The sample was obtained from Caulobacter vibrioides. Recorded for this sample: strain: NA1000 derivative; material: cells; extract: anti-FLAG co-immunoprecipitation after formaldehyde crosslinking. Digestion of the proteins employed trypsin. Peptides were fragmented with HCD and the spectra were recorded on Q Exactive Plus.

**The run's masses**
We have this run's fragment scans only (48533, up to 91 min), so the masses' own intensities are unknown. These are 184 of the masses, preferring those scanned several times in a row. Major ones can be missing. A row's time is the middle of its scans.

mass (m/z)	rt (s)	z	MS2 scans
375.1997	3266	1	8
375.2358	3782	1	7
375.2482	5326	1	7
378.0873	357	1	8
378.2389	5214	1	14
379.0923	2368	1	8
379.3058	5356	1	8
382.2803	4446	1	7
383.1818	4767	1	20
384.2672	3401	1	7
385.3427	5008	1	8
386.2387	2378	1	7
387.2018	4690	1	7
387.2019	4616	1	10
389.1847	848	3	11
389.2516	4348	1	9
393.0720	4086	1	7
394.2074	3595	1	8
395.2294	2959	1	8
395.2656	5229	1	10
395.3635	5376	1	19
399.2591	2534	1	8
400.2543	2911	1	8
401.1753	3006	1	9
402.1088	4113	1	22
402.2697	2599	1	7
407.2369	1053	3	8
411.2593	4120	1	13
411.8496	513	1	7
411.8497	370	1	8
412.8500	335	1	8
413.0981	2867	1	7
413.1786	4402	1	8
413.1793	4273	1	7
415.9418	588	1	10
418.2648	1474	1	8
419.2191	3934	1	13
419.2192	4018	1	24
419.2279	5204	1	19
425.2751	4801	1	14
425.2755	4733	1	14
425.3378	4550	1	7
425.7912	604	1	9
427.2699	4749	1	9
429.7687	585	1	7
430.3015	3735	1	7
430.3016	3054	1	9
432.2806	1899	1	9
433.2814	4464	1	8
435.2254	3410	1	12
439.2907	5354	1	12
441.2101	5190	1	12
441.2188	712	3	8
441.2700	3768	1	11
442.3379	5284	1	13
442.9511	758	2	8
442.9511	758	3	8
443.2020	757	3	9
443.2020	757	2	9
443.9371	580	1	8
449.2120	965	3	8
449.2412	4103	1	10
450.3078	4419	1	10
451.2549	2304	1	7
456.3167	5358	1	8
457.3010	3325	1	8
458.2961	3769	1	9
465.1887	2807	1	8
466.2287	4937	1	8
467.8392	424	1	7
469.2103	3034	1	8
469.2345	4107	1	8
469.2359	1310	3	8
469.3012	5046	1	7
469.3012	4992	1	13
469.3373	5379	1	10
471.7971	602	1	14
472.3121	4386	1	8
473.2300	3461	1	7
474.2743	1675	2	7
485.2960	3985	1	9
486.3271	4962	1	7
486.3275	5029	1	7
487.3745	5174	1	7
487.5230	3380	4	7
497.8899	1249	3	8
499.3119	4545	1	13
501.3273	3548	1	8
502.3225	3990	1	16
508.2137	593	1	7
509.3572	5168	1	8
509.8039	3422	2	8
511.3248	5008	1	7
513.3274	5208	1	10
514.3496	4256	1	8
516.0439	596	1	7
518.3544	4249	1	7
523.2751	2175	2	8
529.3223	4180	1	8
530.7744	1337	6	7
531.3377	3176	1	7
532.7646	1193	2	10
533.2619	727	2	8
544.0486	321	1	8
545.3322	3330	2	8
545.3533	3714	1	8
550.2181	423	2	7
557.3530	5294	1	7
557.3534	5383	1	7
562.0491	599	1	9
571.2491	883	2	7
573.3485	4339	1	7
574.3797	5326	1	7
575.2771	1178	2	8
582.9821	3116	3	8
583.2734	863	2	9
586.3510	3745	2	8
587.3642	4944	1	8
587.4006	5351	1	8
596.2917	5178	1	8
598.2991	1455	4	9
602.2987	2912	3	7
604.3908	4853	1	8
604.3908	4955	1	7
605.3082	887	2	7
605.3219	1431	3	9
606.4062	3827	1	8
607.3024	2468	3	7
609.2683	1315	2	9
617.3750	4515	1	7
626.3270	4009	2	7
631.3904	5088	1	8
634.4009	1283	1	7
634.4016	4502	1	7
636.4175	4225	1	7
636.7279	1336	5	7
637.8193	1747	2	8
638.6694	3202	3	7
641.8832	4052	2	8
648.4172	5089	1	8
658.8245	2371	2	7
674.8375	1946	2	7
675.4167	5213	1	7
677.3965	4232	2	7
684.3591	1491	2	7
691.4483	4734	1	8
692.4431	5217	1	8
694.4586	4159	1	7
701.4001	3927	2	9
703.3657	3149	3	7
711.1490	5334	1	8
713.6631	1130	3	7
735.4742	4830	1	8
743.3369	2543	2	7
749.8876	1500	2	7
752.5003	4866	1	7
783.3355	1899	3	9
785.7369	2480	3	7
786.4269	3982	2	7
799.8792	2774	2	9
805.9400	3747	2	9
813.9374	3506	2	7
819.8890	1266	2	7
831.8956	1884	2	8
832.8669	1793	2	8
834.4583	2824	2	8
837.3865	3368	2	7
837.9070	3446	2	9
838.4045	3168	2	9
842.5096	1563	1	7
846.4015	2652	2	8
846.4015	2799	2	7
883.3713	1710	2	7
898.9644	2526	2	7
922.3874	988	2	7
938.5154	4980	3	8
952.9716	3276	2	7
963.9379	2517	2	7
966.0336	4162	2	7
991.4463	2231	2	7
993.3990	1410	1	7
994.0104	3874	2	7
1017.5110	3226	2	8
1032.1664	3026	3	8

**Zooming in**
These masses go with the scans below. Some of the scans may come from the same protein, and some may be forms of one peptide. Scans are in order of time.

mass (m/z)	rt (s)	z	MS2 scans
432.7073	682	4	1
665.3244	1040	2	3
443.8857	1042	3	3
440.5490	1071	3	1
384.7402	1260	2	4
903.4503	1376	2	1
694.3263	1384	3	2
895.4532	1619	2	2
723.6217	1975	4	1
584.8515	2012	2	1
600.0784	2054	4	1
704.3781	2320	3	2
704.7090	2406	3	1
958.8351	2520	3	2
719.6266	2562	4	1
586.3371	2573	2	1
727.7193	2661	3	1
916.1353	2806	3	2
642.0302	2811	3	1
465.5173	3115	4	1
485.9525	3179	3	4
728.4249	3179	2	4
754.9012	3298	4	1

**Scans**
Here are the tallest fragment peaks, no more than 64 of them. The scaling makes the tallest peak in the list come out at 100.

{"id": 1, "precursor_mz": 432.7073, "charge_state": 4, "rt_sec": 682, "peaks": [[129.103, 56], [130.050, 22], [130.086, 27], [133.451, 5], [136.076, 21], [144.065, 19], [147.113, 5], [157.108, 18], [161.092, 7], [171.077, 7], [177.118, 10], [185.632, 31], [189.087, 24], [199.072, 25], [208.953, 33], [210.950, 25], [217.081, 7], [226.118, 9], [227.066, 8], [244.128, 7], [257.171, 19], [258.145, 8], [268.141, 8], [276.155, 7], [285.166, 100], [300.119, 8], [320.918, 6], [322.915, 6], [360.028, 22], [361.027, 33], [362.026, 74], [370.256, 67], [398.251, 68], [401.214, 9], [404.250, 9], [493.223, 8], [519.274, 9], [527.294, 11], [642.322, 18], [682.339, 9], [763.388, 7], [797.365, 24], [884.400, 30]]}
Annotated peaks: 147.113 y1 +K, 276.155 y2 +E, 404.250 y3 +K, 519.274 y4 +D, 682.339 y5 +Y, 797.365 y6 +D, 884.400 y7 +S, 493.223 y8^2 +T, 285.166 b2 +RQ, 398.251 b3 +I, 527.294 b4 +E, 642.322 b5 +D, 129.103 y1-H2O, 130.086 y1-NH3, 258.145 y2-H2O, 268.141 b2-NH3, 257.171 a2, 370.256 a3, 161.092 int TS-CO, 171.077 int TS-H2O, 189.087 int TS, 199.072 int DT-H2O, 217.081 int DT, 244.128 int DK, 136.076 immonium Y
First choice: RQIEDTTSDYDKEK (99%)

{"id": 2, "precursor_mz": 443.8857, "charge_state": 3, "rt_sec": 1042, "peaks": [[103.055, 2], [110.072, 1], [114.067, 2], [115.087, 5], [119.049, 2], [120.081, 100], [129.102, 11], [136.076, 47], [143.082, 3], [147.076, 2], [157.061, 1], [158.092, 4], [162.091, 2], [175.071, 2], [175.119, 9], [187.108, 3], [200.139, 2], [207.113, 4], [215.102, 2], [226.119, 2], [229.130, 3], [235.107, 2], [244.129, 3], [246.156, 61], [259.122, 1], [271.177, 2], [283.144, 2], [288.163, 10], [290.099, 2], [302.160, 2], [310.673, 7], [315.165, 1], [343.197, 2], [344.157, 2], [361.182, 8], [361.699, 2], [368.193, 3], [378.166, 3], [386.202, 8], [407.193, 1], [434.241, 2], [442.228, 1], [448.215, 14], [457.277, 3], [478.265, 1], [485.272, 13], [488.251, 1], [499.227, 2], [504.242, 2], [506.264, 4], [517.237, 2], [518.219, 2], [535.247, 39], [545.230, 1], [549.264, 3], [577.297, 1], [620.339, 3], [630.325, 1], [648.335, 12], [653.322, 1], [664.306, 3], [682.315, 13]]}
Annotated peaks: 175.119 y1 +R, 246.156 y2 +A, 361.182 y3 +D, 448.215 y4 +S, 535.247 y5 +S, 682.315 y6 +F, 143.082 b2 +AA, 271.177 b3 +K, 386.202 b4 +D, 485.272 b5 +V, 648.335 b6 +Y, 158.092 y1-NH3, 229.130 y2-NH3, 344.157 y3-NH3, 517.237 y5-H2O, 518.219 y5-NH3, 259.122 y5-H2O^2, 664.306 y6-H2O, 368.193 b4-H2O, 630.325 b6-H2O, 115.087 a2, 457.277 a5, 620.339 a6, 147.076 int SS-CO, 157.061 int SS-H2O, 175.071 int SS, 187.108 int DV-CO, 200.139 int AK, 207.113 int FS-CO, 215.102 int DV, 235.107 int FS, 244.129 int KD, 290.099 int SSD, 315.165 int AKD, 343.197 int KDV, 378.166 int DVY, 506.264 int KDVY, 120.081 immonium F, 136.076 immonium Y
First choice: AAKDVYFSSDAR (99%)

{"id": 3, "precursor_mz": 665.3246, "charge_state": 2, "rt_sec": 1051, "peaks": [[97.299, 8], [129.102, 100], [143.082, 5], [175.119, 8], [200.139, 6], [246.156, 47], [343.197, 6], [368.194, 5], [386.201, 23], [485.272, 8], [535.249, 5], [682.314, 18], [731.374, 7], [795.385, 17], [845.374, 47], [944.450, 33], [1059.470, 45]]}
Same neutral mass as scan 2, in a different charge state and at about the same time. Shared peaks include that scan's b2, b4, b5, y1, y2, y5 and y6.
Annotated peaks: 175.119 y1 +R, 246.156 y2 +A, 535.249 y5 +SSD, 682.314 y6 +F, 845.374 y7 +Y, 944.450 y8 +V, 1059.470 y9 +D, 143.082 b2 +AA, 386.201 b4 +KD, 485.272 b5 +V, 368.194 b4-H2O, 200.139 int AK, 343.197 int KDV
First choice: AAKDVYFSSDAR (99%)

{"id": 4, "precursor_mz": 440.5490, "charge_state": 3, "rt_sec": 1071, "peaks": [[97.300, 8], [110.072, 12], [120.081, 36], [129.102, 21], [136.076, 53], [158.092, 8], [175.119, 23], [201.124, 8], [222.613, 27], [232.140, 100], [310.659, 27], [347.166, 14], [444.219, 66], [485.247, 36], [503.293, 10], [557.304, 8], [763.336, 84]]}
Annotated peaks: 175.119 y1 +R, 232.140 y2 +G, 347.166 y3 +D, 444.219 y4 +P, 222.613 y4^2, 557.304 y5 +L, 485.247 b4, 763.336 b6 +YD, 158.092 y1-NH3, 120.081 b2-NH3^2, 136.076 immonium Y
First choice: VRDNYDLPDGR (99%)

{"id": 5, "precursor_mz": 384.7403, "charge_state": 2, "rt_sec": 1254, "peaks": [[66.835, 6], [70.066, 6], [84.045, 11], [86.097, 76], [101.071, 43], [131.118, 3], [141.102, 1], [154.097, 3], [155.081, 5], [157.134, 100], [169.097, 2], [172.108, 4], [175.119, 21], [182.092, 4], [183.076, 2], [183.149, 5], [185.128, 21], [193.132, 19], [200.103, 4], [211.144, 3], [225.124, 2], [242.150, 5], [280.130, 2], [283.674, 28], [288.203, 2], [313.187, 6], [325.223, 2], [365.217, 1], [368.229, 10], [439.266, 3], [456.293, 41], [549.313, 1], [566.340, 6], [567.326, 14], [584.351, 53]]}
Annotated peaks: 175.119 y1 +R, 288.203 y2 +I, 456.293 y4 +AP, 584.351 y5 +Q, 185.128 b2 +AL, 313.187 b3 +Q, 368.229 y3-NH3, 439.266 y4-NH3, 567.326 y5-NH3, 157.134 a2, 141.102 int AP-CO, 169.097 int AP, 172.108 int QA-CO, 183.149 int PI-CO, 200.103 int QA, 211.144 int PI, 242.150 int LQ, 70.066 immonium P, 84.045 immonium Q-NH3, 86.097 immonium L/I, 101.071 immonium Q
First choice: ALQAPIR (98%)

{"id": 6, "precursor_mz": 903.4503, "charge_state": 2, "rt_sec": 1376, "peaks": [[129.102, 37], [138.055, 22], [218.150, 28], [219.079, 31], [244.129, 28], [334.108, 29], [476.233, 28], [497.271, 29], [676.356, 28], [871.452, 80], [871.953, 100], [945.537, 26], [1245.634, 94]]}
Annotated peaks: 218.150 y2 +AK, 476.233 y4 +EE, 676.356 y6 +TV, 945.537 y9 +GVI, 1245.634 y12 +GNE, 219.079 b2 +AM[Oxidation], 334.108 b3 +D, 129.102 y1-H2O, 497.271 b5-CH4SO, 871.452 precursor-CH4SO^2, 244.129 int DK, 871.953 precursor-CH4SO^2 isotope
First choice: AM[Oxidation]DKVGNEGVITVEEAK (90%)

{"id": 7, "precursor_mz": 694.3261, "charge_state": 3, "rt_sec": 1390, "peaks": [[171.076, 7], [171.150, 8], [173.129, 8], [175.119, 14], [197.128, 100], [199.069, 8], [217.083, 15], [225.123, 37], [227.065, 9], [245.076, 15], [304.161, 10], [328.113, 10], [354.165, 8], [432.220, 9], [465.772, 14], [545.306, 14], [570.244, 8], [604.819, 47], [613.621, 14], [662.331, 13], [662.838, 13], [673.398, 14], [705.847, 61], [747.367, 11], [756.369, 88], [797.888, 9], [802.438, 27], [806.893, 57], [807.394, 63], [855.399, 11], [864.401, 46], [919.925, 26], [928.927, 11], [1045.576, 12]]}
Annotated peaks: 175.119 y1 +R, 304.161 y2 +E, 432.220 y3 +Q, 545.306 y4 +L, 673.398 y5 +K, 802.438 y6 +E, 465.772 y7^2 +K, 604.819 y9^2 +YD, 662.331 y10^2 +D, 705.847 y11^2 +S, 756.369 y12^2 +T, 806.893 y13^2 +T, 864.401 y14^2 +D, 928.927 y15^2 +E, 225.123 b2 +[Gln->pyro-Glu]-QI, 354.165 b3 +E, 570.244 b5 +DT, 747.367 y12-H2O^2, 797.888 y13-H2O^2, 855.399 y14-H2O^2, 919.925 y15-H2O^2, 197.128 a2, 199.069 int DT-H2O, 217.083 int DT, 227.065 int ED-H2O, 245.076 int ED, 662.838 y10^2 isotope, 807.394 y13^2 isotope
First choice: [Gln->pyro-Glu]-QIEDTTSDYDKEKLQER (99%)

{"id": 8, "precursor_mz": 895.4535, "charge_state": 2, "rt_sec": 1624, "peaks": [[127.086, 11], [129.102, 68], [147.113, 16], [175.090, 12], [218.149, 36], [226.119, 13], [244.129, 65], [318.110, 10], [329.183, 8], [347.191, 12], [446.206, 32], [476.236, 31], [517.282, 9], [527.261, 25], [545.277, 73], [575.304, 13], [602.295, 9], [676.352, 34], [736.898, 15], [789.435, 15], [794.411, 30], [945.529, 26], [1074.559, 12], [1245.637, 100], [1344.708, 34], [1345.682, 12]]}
Relative to scan 6, this peptide measures about 15.99 Da lighter. Recurring here: that scan's y2, y4, y6, y9 and y12. Shifted by that mass: scan 6's b3 to 318.110.
Annotated peaks: 147.113 y1 +K, 218.149 y2 +A, 347.191 y3 +E, 476.236 y4 +E, 575.304 y5 +V, 676.352 y6 +T, 789.435 y7 +I, 945.529 y9 +GV, 1074.559 y10 +E, 1245.637 y12 +GN, 1344.708 y13 +V, 736.898 y14^2 +K, 794.411 y15^2 +D, 318.110 b3 +AMD, 446.206 b4 +K, 545.277 b5 +V, 602.295 b6 +G, 129.102 y1-H2O, 329.183 y3-H2O, 527.261 b5-H2O, 175.090 a2, 517.282 a5, 244.129 int DK
First choice: AMDKVGNEGVITVEEAK (99%)

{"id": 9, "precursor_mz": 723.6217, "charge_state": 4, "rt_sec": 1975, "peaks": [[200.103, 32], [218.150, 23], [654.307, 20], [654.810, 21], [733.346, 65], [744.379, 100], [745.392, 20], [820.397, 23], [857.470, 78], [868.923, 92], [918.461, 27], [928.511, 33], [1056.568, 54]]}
Annotated peaks: 218.150 y2 +AK, 654.307 y12^2, 733.346 y14^2 +SA, 868.923 y17^2 +GTI, 918.461 y18^2 +V, 857.470 b8, 928.511 b9 +A, 1056.568 b10 +Q, 745.392 y7-H2O, 200.103 int AQ, 654.810 y12^2 isotope
First choice: KVTTNAEIAQVGTISAN[Deamidated]GDKEVGEM[Oxidation]IAK (80%); else other (20%)

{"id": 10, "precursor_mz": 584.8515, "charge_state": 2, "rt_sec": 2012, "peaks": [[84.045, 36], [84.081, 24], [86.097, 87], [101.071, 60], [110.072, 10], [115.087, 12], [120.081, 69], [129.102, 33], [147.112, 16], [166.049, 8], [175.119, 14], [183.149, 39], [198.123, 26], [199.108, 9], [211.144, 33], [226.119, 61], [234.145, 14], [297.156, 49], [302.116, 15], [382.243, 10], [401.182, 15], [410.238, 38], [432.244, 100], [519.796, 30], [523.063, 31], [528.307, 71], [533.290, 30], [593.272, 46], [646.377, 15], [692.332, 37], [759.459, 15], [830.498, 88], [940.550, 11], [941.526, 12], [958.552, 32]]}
Annotated peaks: 147.112 y1 +K, 234.145 y2 +S, 432.244 y4 +PT, 533.290 y5 +T, 646.377 y6 +L, 759.459 y7 +I, 830.498 y8 +A, 958.552 y9 +Q, 528.307 y10^2 +P, 211.144 b2 +LP, 410.238 b4 +QA, 129.102 y1-H2O, 940.550 y9-H2O, 941.526 y9-NH3, 519.796 y10-NH3^2, 183.149 a2, 382.243 a4, 198.123 int PQ-CO, 199.108 int TP, 226.119 int PQ, 297.156 int PQA, 84.045 immonium Q-NH3, 84.081 immonium K-NH3, 86.097 immonium L/I, 101.071 immonium Q
First choice: LPQAILTPTSK (99%)

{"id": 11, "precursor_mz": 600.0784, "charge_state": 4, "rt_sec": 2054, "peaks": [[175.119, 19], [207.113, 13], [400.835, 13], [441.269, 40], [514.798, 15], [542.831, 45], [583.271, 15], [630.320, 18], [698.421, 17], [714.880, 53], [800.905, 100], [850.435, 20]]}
Annotated peaks: 175.119 y1 +R, 542.831 y10^2, 714.880 y13^2 +NDD, 800.905 y15^2 +GD, 850.435 y16^2 +V, 698.421 b8
First choice: ASKALAGVVGDNDDQTAGIAIVRR (60%); else other (40%)

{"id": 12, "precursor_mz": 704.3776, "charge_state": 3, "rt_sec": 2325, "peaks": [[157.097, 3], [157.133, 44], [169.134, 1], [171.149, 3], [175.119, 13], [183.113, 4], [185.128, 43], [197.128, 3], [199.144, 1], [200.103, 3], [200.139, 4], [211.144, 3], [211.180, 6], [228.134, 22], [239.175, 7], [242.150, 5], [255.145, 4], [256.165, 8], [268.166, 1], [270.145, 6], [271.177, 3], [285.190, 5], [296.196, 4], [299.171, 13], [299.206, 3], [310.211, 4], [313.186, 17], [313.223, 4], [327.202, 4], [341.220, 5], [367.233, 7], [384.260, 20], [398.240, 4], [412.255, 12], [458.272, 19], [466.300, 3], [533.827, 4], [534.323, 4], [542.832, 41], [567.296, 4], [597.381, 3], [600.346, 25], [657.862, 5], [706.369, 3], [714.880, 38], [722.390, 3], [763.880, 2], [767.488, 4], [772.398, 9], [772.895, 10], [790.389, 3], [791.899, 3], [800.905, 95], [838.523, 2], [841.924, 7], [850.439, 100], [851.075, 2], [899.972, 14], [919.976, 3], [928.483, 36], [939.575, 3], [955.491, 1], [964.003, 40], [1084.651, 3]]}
Annotated peaks: 175.119 y1 +R, 1084.651 y10, 542.832 y10^2, 600.346 y11^2 +D, 657.862 y12^2 +D, 714.880 y13^2 +N, 772.398 y14^2 +D, 800.905 y15^2 +G, 850.439 y16^2 +V, 899.972 y17^2 +V, 928.483 y18^2 +G, 964.003 y19^2 +A, 185.128 b2 +AL, 256.165 b3 +A, 313.186 b4 +G, 412.255 b5 +V, 597.381 y5-NH3, 767.488 y7-NH3, 838.523 y8-NH3, 939.575 y9-NH3, 533.827 y10-H2O^2, 534.323 y10-NH3^2, 706.369 y13-NH3^2, 763.880 y14-NH3^2, 791.899 y15-H2O^2, 841.924 y16-NH3^2, 919.976 y18-NH3^2, 955.491 y19-NH3^2, 157.133 a2, 285.190 a4, 384.260 a5, 157.097 int GV, 171.149 int VV-CO, 199.144 int VV, 228.134 int AGV, 242.150 int LAG, 327.202 int AGVV, 341.220 int LAGV, 772.895 y14^2 isotope
First choice: ALAGVVGDNDDQTAGIAIVRR (99%)

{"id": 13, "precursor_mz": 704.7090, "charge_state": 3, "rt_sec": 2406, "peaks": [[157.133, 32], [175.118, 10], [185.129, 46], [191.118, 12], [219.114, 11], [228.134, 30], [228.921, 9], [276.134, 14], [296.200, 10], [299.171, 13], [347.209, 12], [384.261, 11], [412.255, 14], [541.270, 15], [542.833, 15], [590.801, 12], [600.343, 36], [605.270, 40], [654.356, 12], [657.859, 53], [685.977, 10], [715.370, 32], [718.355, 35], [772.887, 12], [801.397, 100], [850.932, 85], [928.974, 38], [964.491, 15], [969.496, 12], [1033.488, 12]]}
Against scan 12, this peptide measures about 0.99 Da heavier. The peaks in common include that scan's b2, b5, y1, y10^2, y11^2 and y12^2. Shifted by that mass, divided by the ion's charge: scan 12's y13^2 to 715.370, y14^2 to 772.887, y15^2 to 801.397, y16^2 to 850.932, y18^2 to 928.974.
Annotated peaks: 175.118 y1 +R, 542.833 y10^2, 600.343 y11^2 +D, 657.859 y12^2 +D, 715.370 y13^2 +N[Deamidated], 772.887 y14^2 +D, 801.397 y15^2 +G, 850.932 y16^2 +V, 928.974 y18^2 +GV, 964.491 y19^2 +A, 185.129 b2 +AL, 412.255 b5 +AGV, 969.496 b20^2, 157.133 a2, 384.261 a5, 228.134 int AGV
First choice: ALAGVVGDN[Deamidated]DDQTAGIAIVRR (99%)

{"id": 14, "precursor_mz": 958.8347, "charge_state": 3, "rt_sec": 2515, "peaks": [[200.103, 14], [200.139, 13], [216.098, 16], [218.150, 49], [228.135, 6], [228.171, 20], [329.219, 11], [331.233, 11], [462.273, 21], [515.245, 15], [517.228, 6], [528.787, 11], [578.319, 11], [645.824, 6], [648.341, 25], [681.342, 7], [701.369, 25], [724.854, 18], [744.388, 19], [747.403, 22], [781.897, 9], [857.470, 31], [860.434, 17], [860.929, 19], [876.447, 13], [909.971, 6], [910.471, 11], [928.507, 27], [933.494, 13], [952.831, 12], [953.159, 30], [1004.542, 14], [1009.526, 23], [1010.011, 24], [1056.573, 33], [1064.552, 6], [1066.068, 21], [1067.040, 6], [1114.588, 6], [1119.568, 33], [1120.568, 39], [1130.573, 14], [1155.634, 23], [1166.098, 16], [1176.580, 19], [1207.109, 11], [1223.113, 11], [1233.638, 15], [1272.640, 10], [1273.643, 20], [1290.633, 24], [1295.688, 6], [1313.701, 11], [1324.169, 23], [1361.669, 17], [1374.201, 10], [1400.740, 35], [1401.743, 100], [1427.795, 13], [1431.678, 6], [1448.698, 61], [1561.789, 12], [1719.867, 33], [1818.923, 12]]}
Annotated peaks: 218.150 y2 +AK, 331.233 y3 +I, 462.273 y4 +M, 648.341 y6 +GE, 747.403 y7 +V, 876.447 y8 +E, 1004.542 y9 +K, 1119.568 y10 +D, 1176.580 y11 +G, 1290.633 y12 +N, 645.824 y12^2, 1361.669 y13 +A, 681.342 y13^2, 1448.698 y14 +S, 724.854 y14^2, 1561.789 y15 +I, 1719.867 y17 +GT, 860.434 y17^2, 1818.923 y18 +V, 909.971 y18^2, 1009.526 y20^2 +AQ, 1066.068 y21^2 +I, 1130.573 y22^2 +E, 1166.098 y23^2 +A, 1223.113 y24^2 +N, 1273.643 y25^2 +T, 1324.169 y26^2 +T, 228.171 b2 +KV, 329.219 b3 +T, 744.388 b7, 857.470 b8 +I, 928.507 b9 +A, 1056.573 b10 +Q, 528.787 b10^2, 1155.634 b11 +V, 578.319 b11^2, 1313.701 b13 +GT, 1064.552 b21^2, 1207.109 b24^2 +VGE, 1272.640 b25^2 +M, 200.139 y2-H2O, 1431.678 y14-NH3, 1295.688 b13-H2O, 952.831 precursor-H2O^3, 953.159 precursor-NH3^3, 200.103 int AQ, 216.098 int TN, 228.135 int QV, 860.929 y17^2 isotope, 910.471 y18^2 isotope, 1120.568 y10 isotope
First choice: KVTTNAEIAQVGTISANGDKEVGEMIAK (99%)

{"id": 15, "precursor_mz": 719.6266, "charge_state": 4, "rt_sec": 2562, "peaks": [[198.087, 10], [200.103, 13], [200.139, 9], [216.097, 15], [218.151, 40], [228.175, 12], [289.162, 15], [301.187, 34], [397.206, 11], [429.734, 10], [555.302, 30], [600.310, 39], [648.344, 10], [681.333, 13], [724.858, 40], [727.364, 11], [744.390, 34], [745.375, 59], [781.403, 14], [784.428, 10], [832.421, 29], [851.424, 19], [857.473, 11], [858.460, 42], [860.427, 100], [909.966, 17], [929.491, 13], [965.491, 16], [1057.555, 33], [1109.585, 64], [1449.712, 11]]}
Compared with scan 14, the neutral mass is about 1.00 Da heavier. Recurring here: scan 14's b2, y2, y6, y13^2, y14^2, y17^2 and y18^2. Moved by the same mass: that scan's b7 to 745.375, b8 to 858.460, b9 to 929.491, b10 to 1057.555.
Annotated peaks: 218.151 y2 +AK, 648.344 y6, 681.333 y13^2, 724.858 y14^2 +S, 781.403 y15^2 +I, 860.427 y17^2 +GT, 909.966 y18^2 +V, 228.175 b2 +KV, 745.375 b7, 858.460 b8 +I, 429.734 b8^2, 929.491 b9 +A, 1057.555 b10 +Q, 200.139 y2-H2O, 851.424 y17-H2O^2, 965.491 y19-NH3^2, 727.364 b7-H2O, 784.428 b16-H2O^2, 200.103 int AQ
First choice: KVTTN[Deamidated]AEIAQVGTISANGDKEVGEMIAK (80%); else other (20%)

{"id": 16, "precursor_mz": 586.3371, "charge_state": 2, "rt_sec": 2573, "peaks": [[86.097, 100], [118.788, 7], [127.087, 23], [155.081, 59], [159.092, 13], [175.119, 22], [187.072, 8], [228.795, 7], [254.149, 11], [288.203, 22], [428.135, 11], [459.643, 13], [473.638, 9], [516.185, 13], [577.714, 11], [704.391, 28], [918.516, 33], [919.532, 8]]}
Annotated peaks: 175.119 y1 +R, 704.391 y6, 918.516 y8 +TL, 155.081 b2 +GP, 254.149 b3 +V, 127.087 a2, 86.097 immonium L/I
First choice: GPVTLSTLVER (75%); else other (25%)

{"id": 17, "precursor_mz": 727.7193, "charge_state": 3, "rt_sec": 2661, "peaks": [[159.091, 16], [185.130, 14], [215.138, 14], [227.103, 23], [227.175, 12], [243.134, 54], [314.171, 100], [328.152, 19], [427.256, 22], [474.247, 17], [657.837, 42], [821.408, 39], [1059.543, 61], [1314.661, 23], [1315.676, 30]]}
Annotated peaks: 474.247 y4, 1059.543 y10, 1314.661 y13 +PSA, 657.837 y13^2, 821.408 y16^2 +PET, 243.134 b2 +LE, 314.171 b3 +A, 427.256 b4 +I, 215.138 a2, 185.130 int AI, 227.103 int PE, 227.175 int IL, 328.152 int PET, 1315.676 y13 isotope
First choice: LEAILPETPSAPASMAKPAMR (90%)

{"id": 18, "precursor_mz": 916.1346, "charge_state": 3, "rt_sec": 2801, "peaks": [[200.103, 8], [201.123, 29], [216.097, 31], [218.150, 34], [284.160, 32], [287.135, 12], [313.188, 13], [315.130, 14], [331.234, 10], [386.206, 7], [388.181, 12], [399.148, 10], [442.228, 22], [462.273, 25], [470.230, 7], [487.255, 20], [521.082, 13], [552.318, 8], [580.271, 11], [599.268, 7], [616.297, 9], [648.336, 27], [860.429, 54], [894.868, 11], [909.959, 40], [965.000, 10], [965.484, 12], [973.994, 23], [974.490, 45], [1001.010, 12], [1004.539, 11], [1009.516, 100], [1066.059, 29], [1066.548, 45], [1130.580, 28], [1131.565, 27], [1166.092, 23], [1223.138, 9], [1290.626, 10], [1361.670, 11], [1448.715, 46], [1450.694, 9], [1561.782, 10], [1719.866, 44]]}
Relative to scan 14, the neutral mass is about 128.10 Da lighter. The peaks in common include that scan's y17, y17^2, y18^2, y20^2, y21^2, y22^2, y23^2 and y24^2. Shifted by that mass: scan 14's b3 to 201.123 (b2 here), b7 to 616.297 (b6 here).
Annotated peaks: 218.150 y2 +AK, 331.234 y3 +I, 462.273 y4 +M, 648.336 y6 +GE, 1004.539 y9 +KEV, 1290.626 y12 +NGD, 1361.670 y13 +A, 1448.715 y14 +S, 1561.782 y15 +I, 1719.866 y17 +GT, 860.429 y17^2, 909.959 y18^2 +V, 973.994 y19^2 +Q, 1009.516 y20^2 +A, 1066.059 y21^2 +I, 1130.580 y22^2 +E, 1166.092 y23^2 +A, 1223.138 y24^2 +N, 201.123 b2 +VT, 487.255 b5 +TNA, 616.297 b6 +E, 965.000 y19-H2O^2, 965.484 y19-NH3^2, 1001.010 y20-NH3^2, 284.160 b3-H2O, 470.230 b5-NH3, 599.268 b6-NH3, 1066.548 b11-H2O, 200.103 int AQ, 216.097 int TN, 287.135 int TNA, 313.188 int IAQ, 315.130 int NAE, 388.181 int TTNA, 442.228 int EIAQ, 974.490 y19^2 isotope
First choice: VTTNAEIAQVGTISANGDKEVGEMIAK (99%)

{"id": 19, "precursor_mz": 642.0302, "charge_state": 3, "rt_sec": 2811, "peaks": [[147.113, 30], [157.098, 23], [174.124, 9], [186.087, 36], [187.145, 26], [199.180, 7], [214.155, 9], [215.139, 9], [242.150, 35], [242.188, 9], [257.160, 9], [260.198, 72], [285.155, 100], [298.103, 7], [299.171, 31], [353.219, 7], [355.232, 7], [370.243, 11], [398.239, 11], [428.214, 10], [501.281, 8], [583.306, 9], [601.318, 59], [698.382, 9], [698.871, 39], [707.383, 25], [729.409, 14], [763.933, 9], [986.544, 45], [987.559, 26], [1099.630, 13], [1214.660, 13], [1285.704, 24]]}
Annotated peaks: 147.113 y1 +K, 260.198 y2 +L, 601.318 y5 +PED, 729.409 y6 +K, 986.544 y9 +GSI, 1099.630 y10 +I, 1214.660 y11 +D, 1285.704 y12 +A, 707.383 y13^2 +Q, 763.933 y14^2 +I, 157.098 b2 +VG, 285.155 b3 +Q, 398.239 b4 +L, 242.188 y2-H2O, 583.306 y5-H2O, 698.382 y13-H2O^2, 698.871 y13-NH3^2, 257.160 a3, 370.243 a4, 186.087 int GQ, 214.155 int QL-CO, 242.150 int QL, 299.171 int GQL, 355.232 int QLI, 428.214 int IQAD
First choice: VGQLIQADIGSIKPEDLK (99%)

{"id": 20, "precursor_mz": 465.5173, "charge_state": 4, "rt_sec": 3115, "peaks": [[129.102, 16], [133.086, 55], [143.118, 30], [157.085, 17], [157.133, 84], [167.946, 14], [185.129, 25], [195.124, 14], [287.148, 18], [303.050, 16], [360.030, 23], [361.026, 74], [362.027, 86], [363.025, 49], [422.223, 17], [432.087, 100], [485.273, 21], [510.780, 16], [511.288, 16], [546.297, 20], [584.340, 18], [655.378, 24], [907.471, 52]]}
Annotated peaks: 422.223 y4, 907.471 y8, 510.780 y9^2 +I, 546.297 y10^2 +A, 485.273 b5, 584.340 b6 +V, 655.378 b7 +A, 129.102 y1-H2O, 143.118 a2
First choice: GIDKAVAIAIEDIKTSSK (90%)

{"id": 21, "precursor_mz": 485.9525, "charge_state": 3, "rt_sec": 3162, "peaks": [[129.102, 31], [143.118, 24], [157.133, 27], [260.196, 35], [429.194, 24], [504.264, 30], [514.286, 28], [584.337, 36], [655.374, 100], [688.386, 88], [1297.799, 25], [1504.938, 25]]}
Against scan 20, this peptide measures about 403.20 Da lighter. Recurring here: scan 20's b6 and b7. Moved by the same mass: that scan's y8 to 504.264 (y4 here).
Annotated peaks: 260.196 y2 +IK, 504.264 y4 +ED, 688.386 y6 +AI, 584.337 b6, 655.374 b7 +A, 129.102 y1-H2O, 143.118 a2, 429.194 int AIED
First choice: GIDKAVAIAIEDIK (90%)

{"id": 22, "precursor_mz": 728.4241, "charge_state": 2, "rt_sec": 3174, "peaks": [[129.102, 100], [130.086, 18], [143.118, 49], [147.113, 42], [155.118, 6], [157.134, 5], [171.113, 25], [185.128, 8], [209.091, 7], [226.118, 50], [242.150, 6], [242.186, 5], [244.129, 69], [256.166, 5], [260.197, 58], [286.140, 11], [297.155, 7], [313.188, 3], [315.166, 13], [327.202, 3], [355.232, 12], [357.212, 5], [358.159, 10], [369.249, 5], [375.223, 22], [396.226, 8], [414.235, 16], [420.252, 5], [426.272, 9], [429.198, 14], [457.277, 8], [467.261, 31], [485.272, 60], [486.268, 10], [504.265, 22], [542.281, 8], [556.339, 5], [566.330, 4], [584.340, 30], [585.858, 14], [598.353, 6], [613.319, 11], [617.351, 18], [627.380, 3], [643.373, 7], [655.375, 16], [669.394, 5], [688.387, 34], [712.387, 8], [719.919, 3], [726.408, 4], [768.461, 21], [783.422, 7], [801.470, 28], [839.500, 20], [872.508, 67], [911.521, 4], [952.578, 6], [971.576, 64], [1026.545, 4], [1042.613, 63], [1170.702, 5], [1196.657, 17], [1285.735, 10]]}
Same neutral mass as scan 21, in a different charge state and at about the same time. The peaks in common include scan 21's b6, b7, y2, y4 and y6.
Annotated peaks: 147.113 y1 +K, 260.197 y2 +I, 375.223 y3 +D, 504.265 y4 +E, 617.351 y5 +I, 688.387 y6 +A, 801.470 y7 +I, 872.508 y8 +A, 971.576 y9 +V, 1042.613 y10 +A, 1170.702 y11 +K, 585.858 y11^2, 1285.735 y12 +D, 643.373 y12^2, 171.113 b2 +GI, 286.140 b3 +D, 414.235 b4 +K, 485.272 b5 +A, 584.340 b6 +V, 655.375 b7 +A, 768.461 b8 +I, 839.500 b9 +A, 420.252 b9^2, 952.578 b10 +I, 1196.657 b12 +ED, 129.102 y1-H2O, 130.086 y1-NH3, 242.186 y2-H2O, 357.212 y3-H2O, 396.226 b4-H2O, 467.261 b5-H2O, 566.330 b6-H2O, 143.118 a2, 457.277 a5, 627.380 a7, 157.134 int AI-CO, 185.128 int AI, 242.150 int AVA, 244.129 int DK, 256.166 int AIA, 315.166 int DKA, 355.232 int AVAI, 358.159 int IED, 369.249 int AIAI, 429.198 int AIED
First choice: GIDKAVAIAIEDIK (99%)

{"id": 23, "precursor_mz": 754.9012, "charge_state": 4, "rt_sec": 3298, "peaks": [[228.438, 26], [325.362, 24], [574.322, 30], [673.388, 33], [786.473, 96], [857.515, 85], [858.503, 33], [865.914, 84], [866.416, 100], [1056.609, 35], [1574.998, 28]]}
Annotated peaks: 574.322 y5, 673.388 y6 +V, 786.473 y7 +I, 857.515 y8 +A, 1056.609 y10 +AQ, 865.914 b18-H2O^2, 866.416 b18-NH3^2
First choice: EVASKTNDKAGDGTTTATVLAQAIVQEGLK (60%); else other (40%)

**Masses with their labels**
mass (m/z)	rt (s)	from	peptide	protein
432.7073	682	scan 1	RQIEDTTSDYDKEK	groEL
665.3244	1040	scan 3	AAKDVYFSSDAR	groEL
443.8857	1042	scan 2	AAKDVYFSSDAR	groEL
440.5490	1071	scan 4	VRDNYDLPDGR	purC2
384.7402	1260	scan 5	ALQAPIR	groEL
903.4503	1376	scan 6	AM[Oxidation]DKVGNEGVITVEEAK	groEL
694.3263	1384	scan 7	[Gln->pyro-Glu]-QIEDTTSDYDKEKLQER	groEL
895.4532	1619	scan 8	AMDKVGNEGVITVEEAK	groEL
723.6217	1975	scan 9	KVTTNAEIAQVGTISAN[Deamidated]GDKEVGEM[Oxidation]IAK (uncertain)	groEL, if the peptide is right
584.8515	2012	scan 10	LPQAILTPTSK	purC2
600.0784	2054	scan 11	ASKALAGVVGDNDDQTAGIAIVRR (uncertain)	groEL, if the peptide is right
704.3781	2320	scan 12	ALAGVVGDNDDQTAGIAIVRR	groEL
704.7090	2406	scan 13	ALAGVVGDN[Deamidated]DDQTAGIAIVRR	groEL
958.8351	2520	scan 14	KVTTNAEIAQVGTISANGDKEVGEMIAK	groEL
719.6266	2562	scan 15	KVTTN[Deamidated]AEIAQVGTISANGDKEVGEMIAK (uncertain)	groEL, if the peptide is right
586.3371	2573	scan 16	GPVTLSTLVER (uncertain)	ntrC, if the peptide is right
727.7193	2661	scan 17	LEAILPETPSAPASMAKPAMR	spmX
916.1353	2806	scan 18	VTTNAEIAQVGTISANGDKEVGEMIAK	groEL
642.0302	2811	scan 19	VGQLIQADIGSIKPEDLK	Glucan 1,4-beta-glucosidase (A0A0H3C7X7)
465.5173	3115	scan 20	GIDKAVAIAIEDIKTSSK	groEL
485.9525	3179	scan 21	GIDKAVAIAIEDIK	groEL
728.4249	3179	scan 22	GIDKAVAIAIEDIK	groEL
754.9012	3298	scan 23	EVASKTNDKAGDGTTTATVLAQAIVQEGLK (uncertain)	groEL, if the peptide is right

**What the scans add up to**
- Scans 1, 2, 3, 5, 6, 7, 8, 12, 13, 14, 18, 20, 21 and 22: 10 peptides of Chaperonin GroEL (groEL, B8H163). These scans cover residues 2-13, 119-181, 351-368 and 425-452 of its 547 residues. Scans 9, 11, 15 and 23 may belong here too.
- Scans 4 and 10: 2 peptides of Putative phosphoribosylaminoimidazole-succinocarboxamide synthase 2 (purC2, Q9A3G2). These scans cover residues 25-35 and 141-151 of its 320 residues.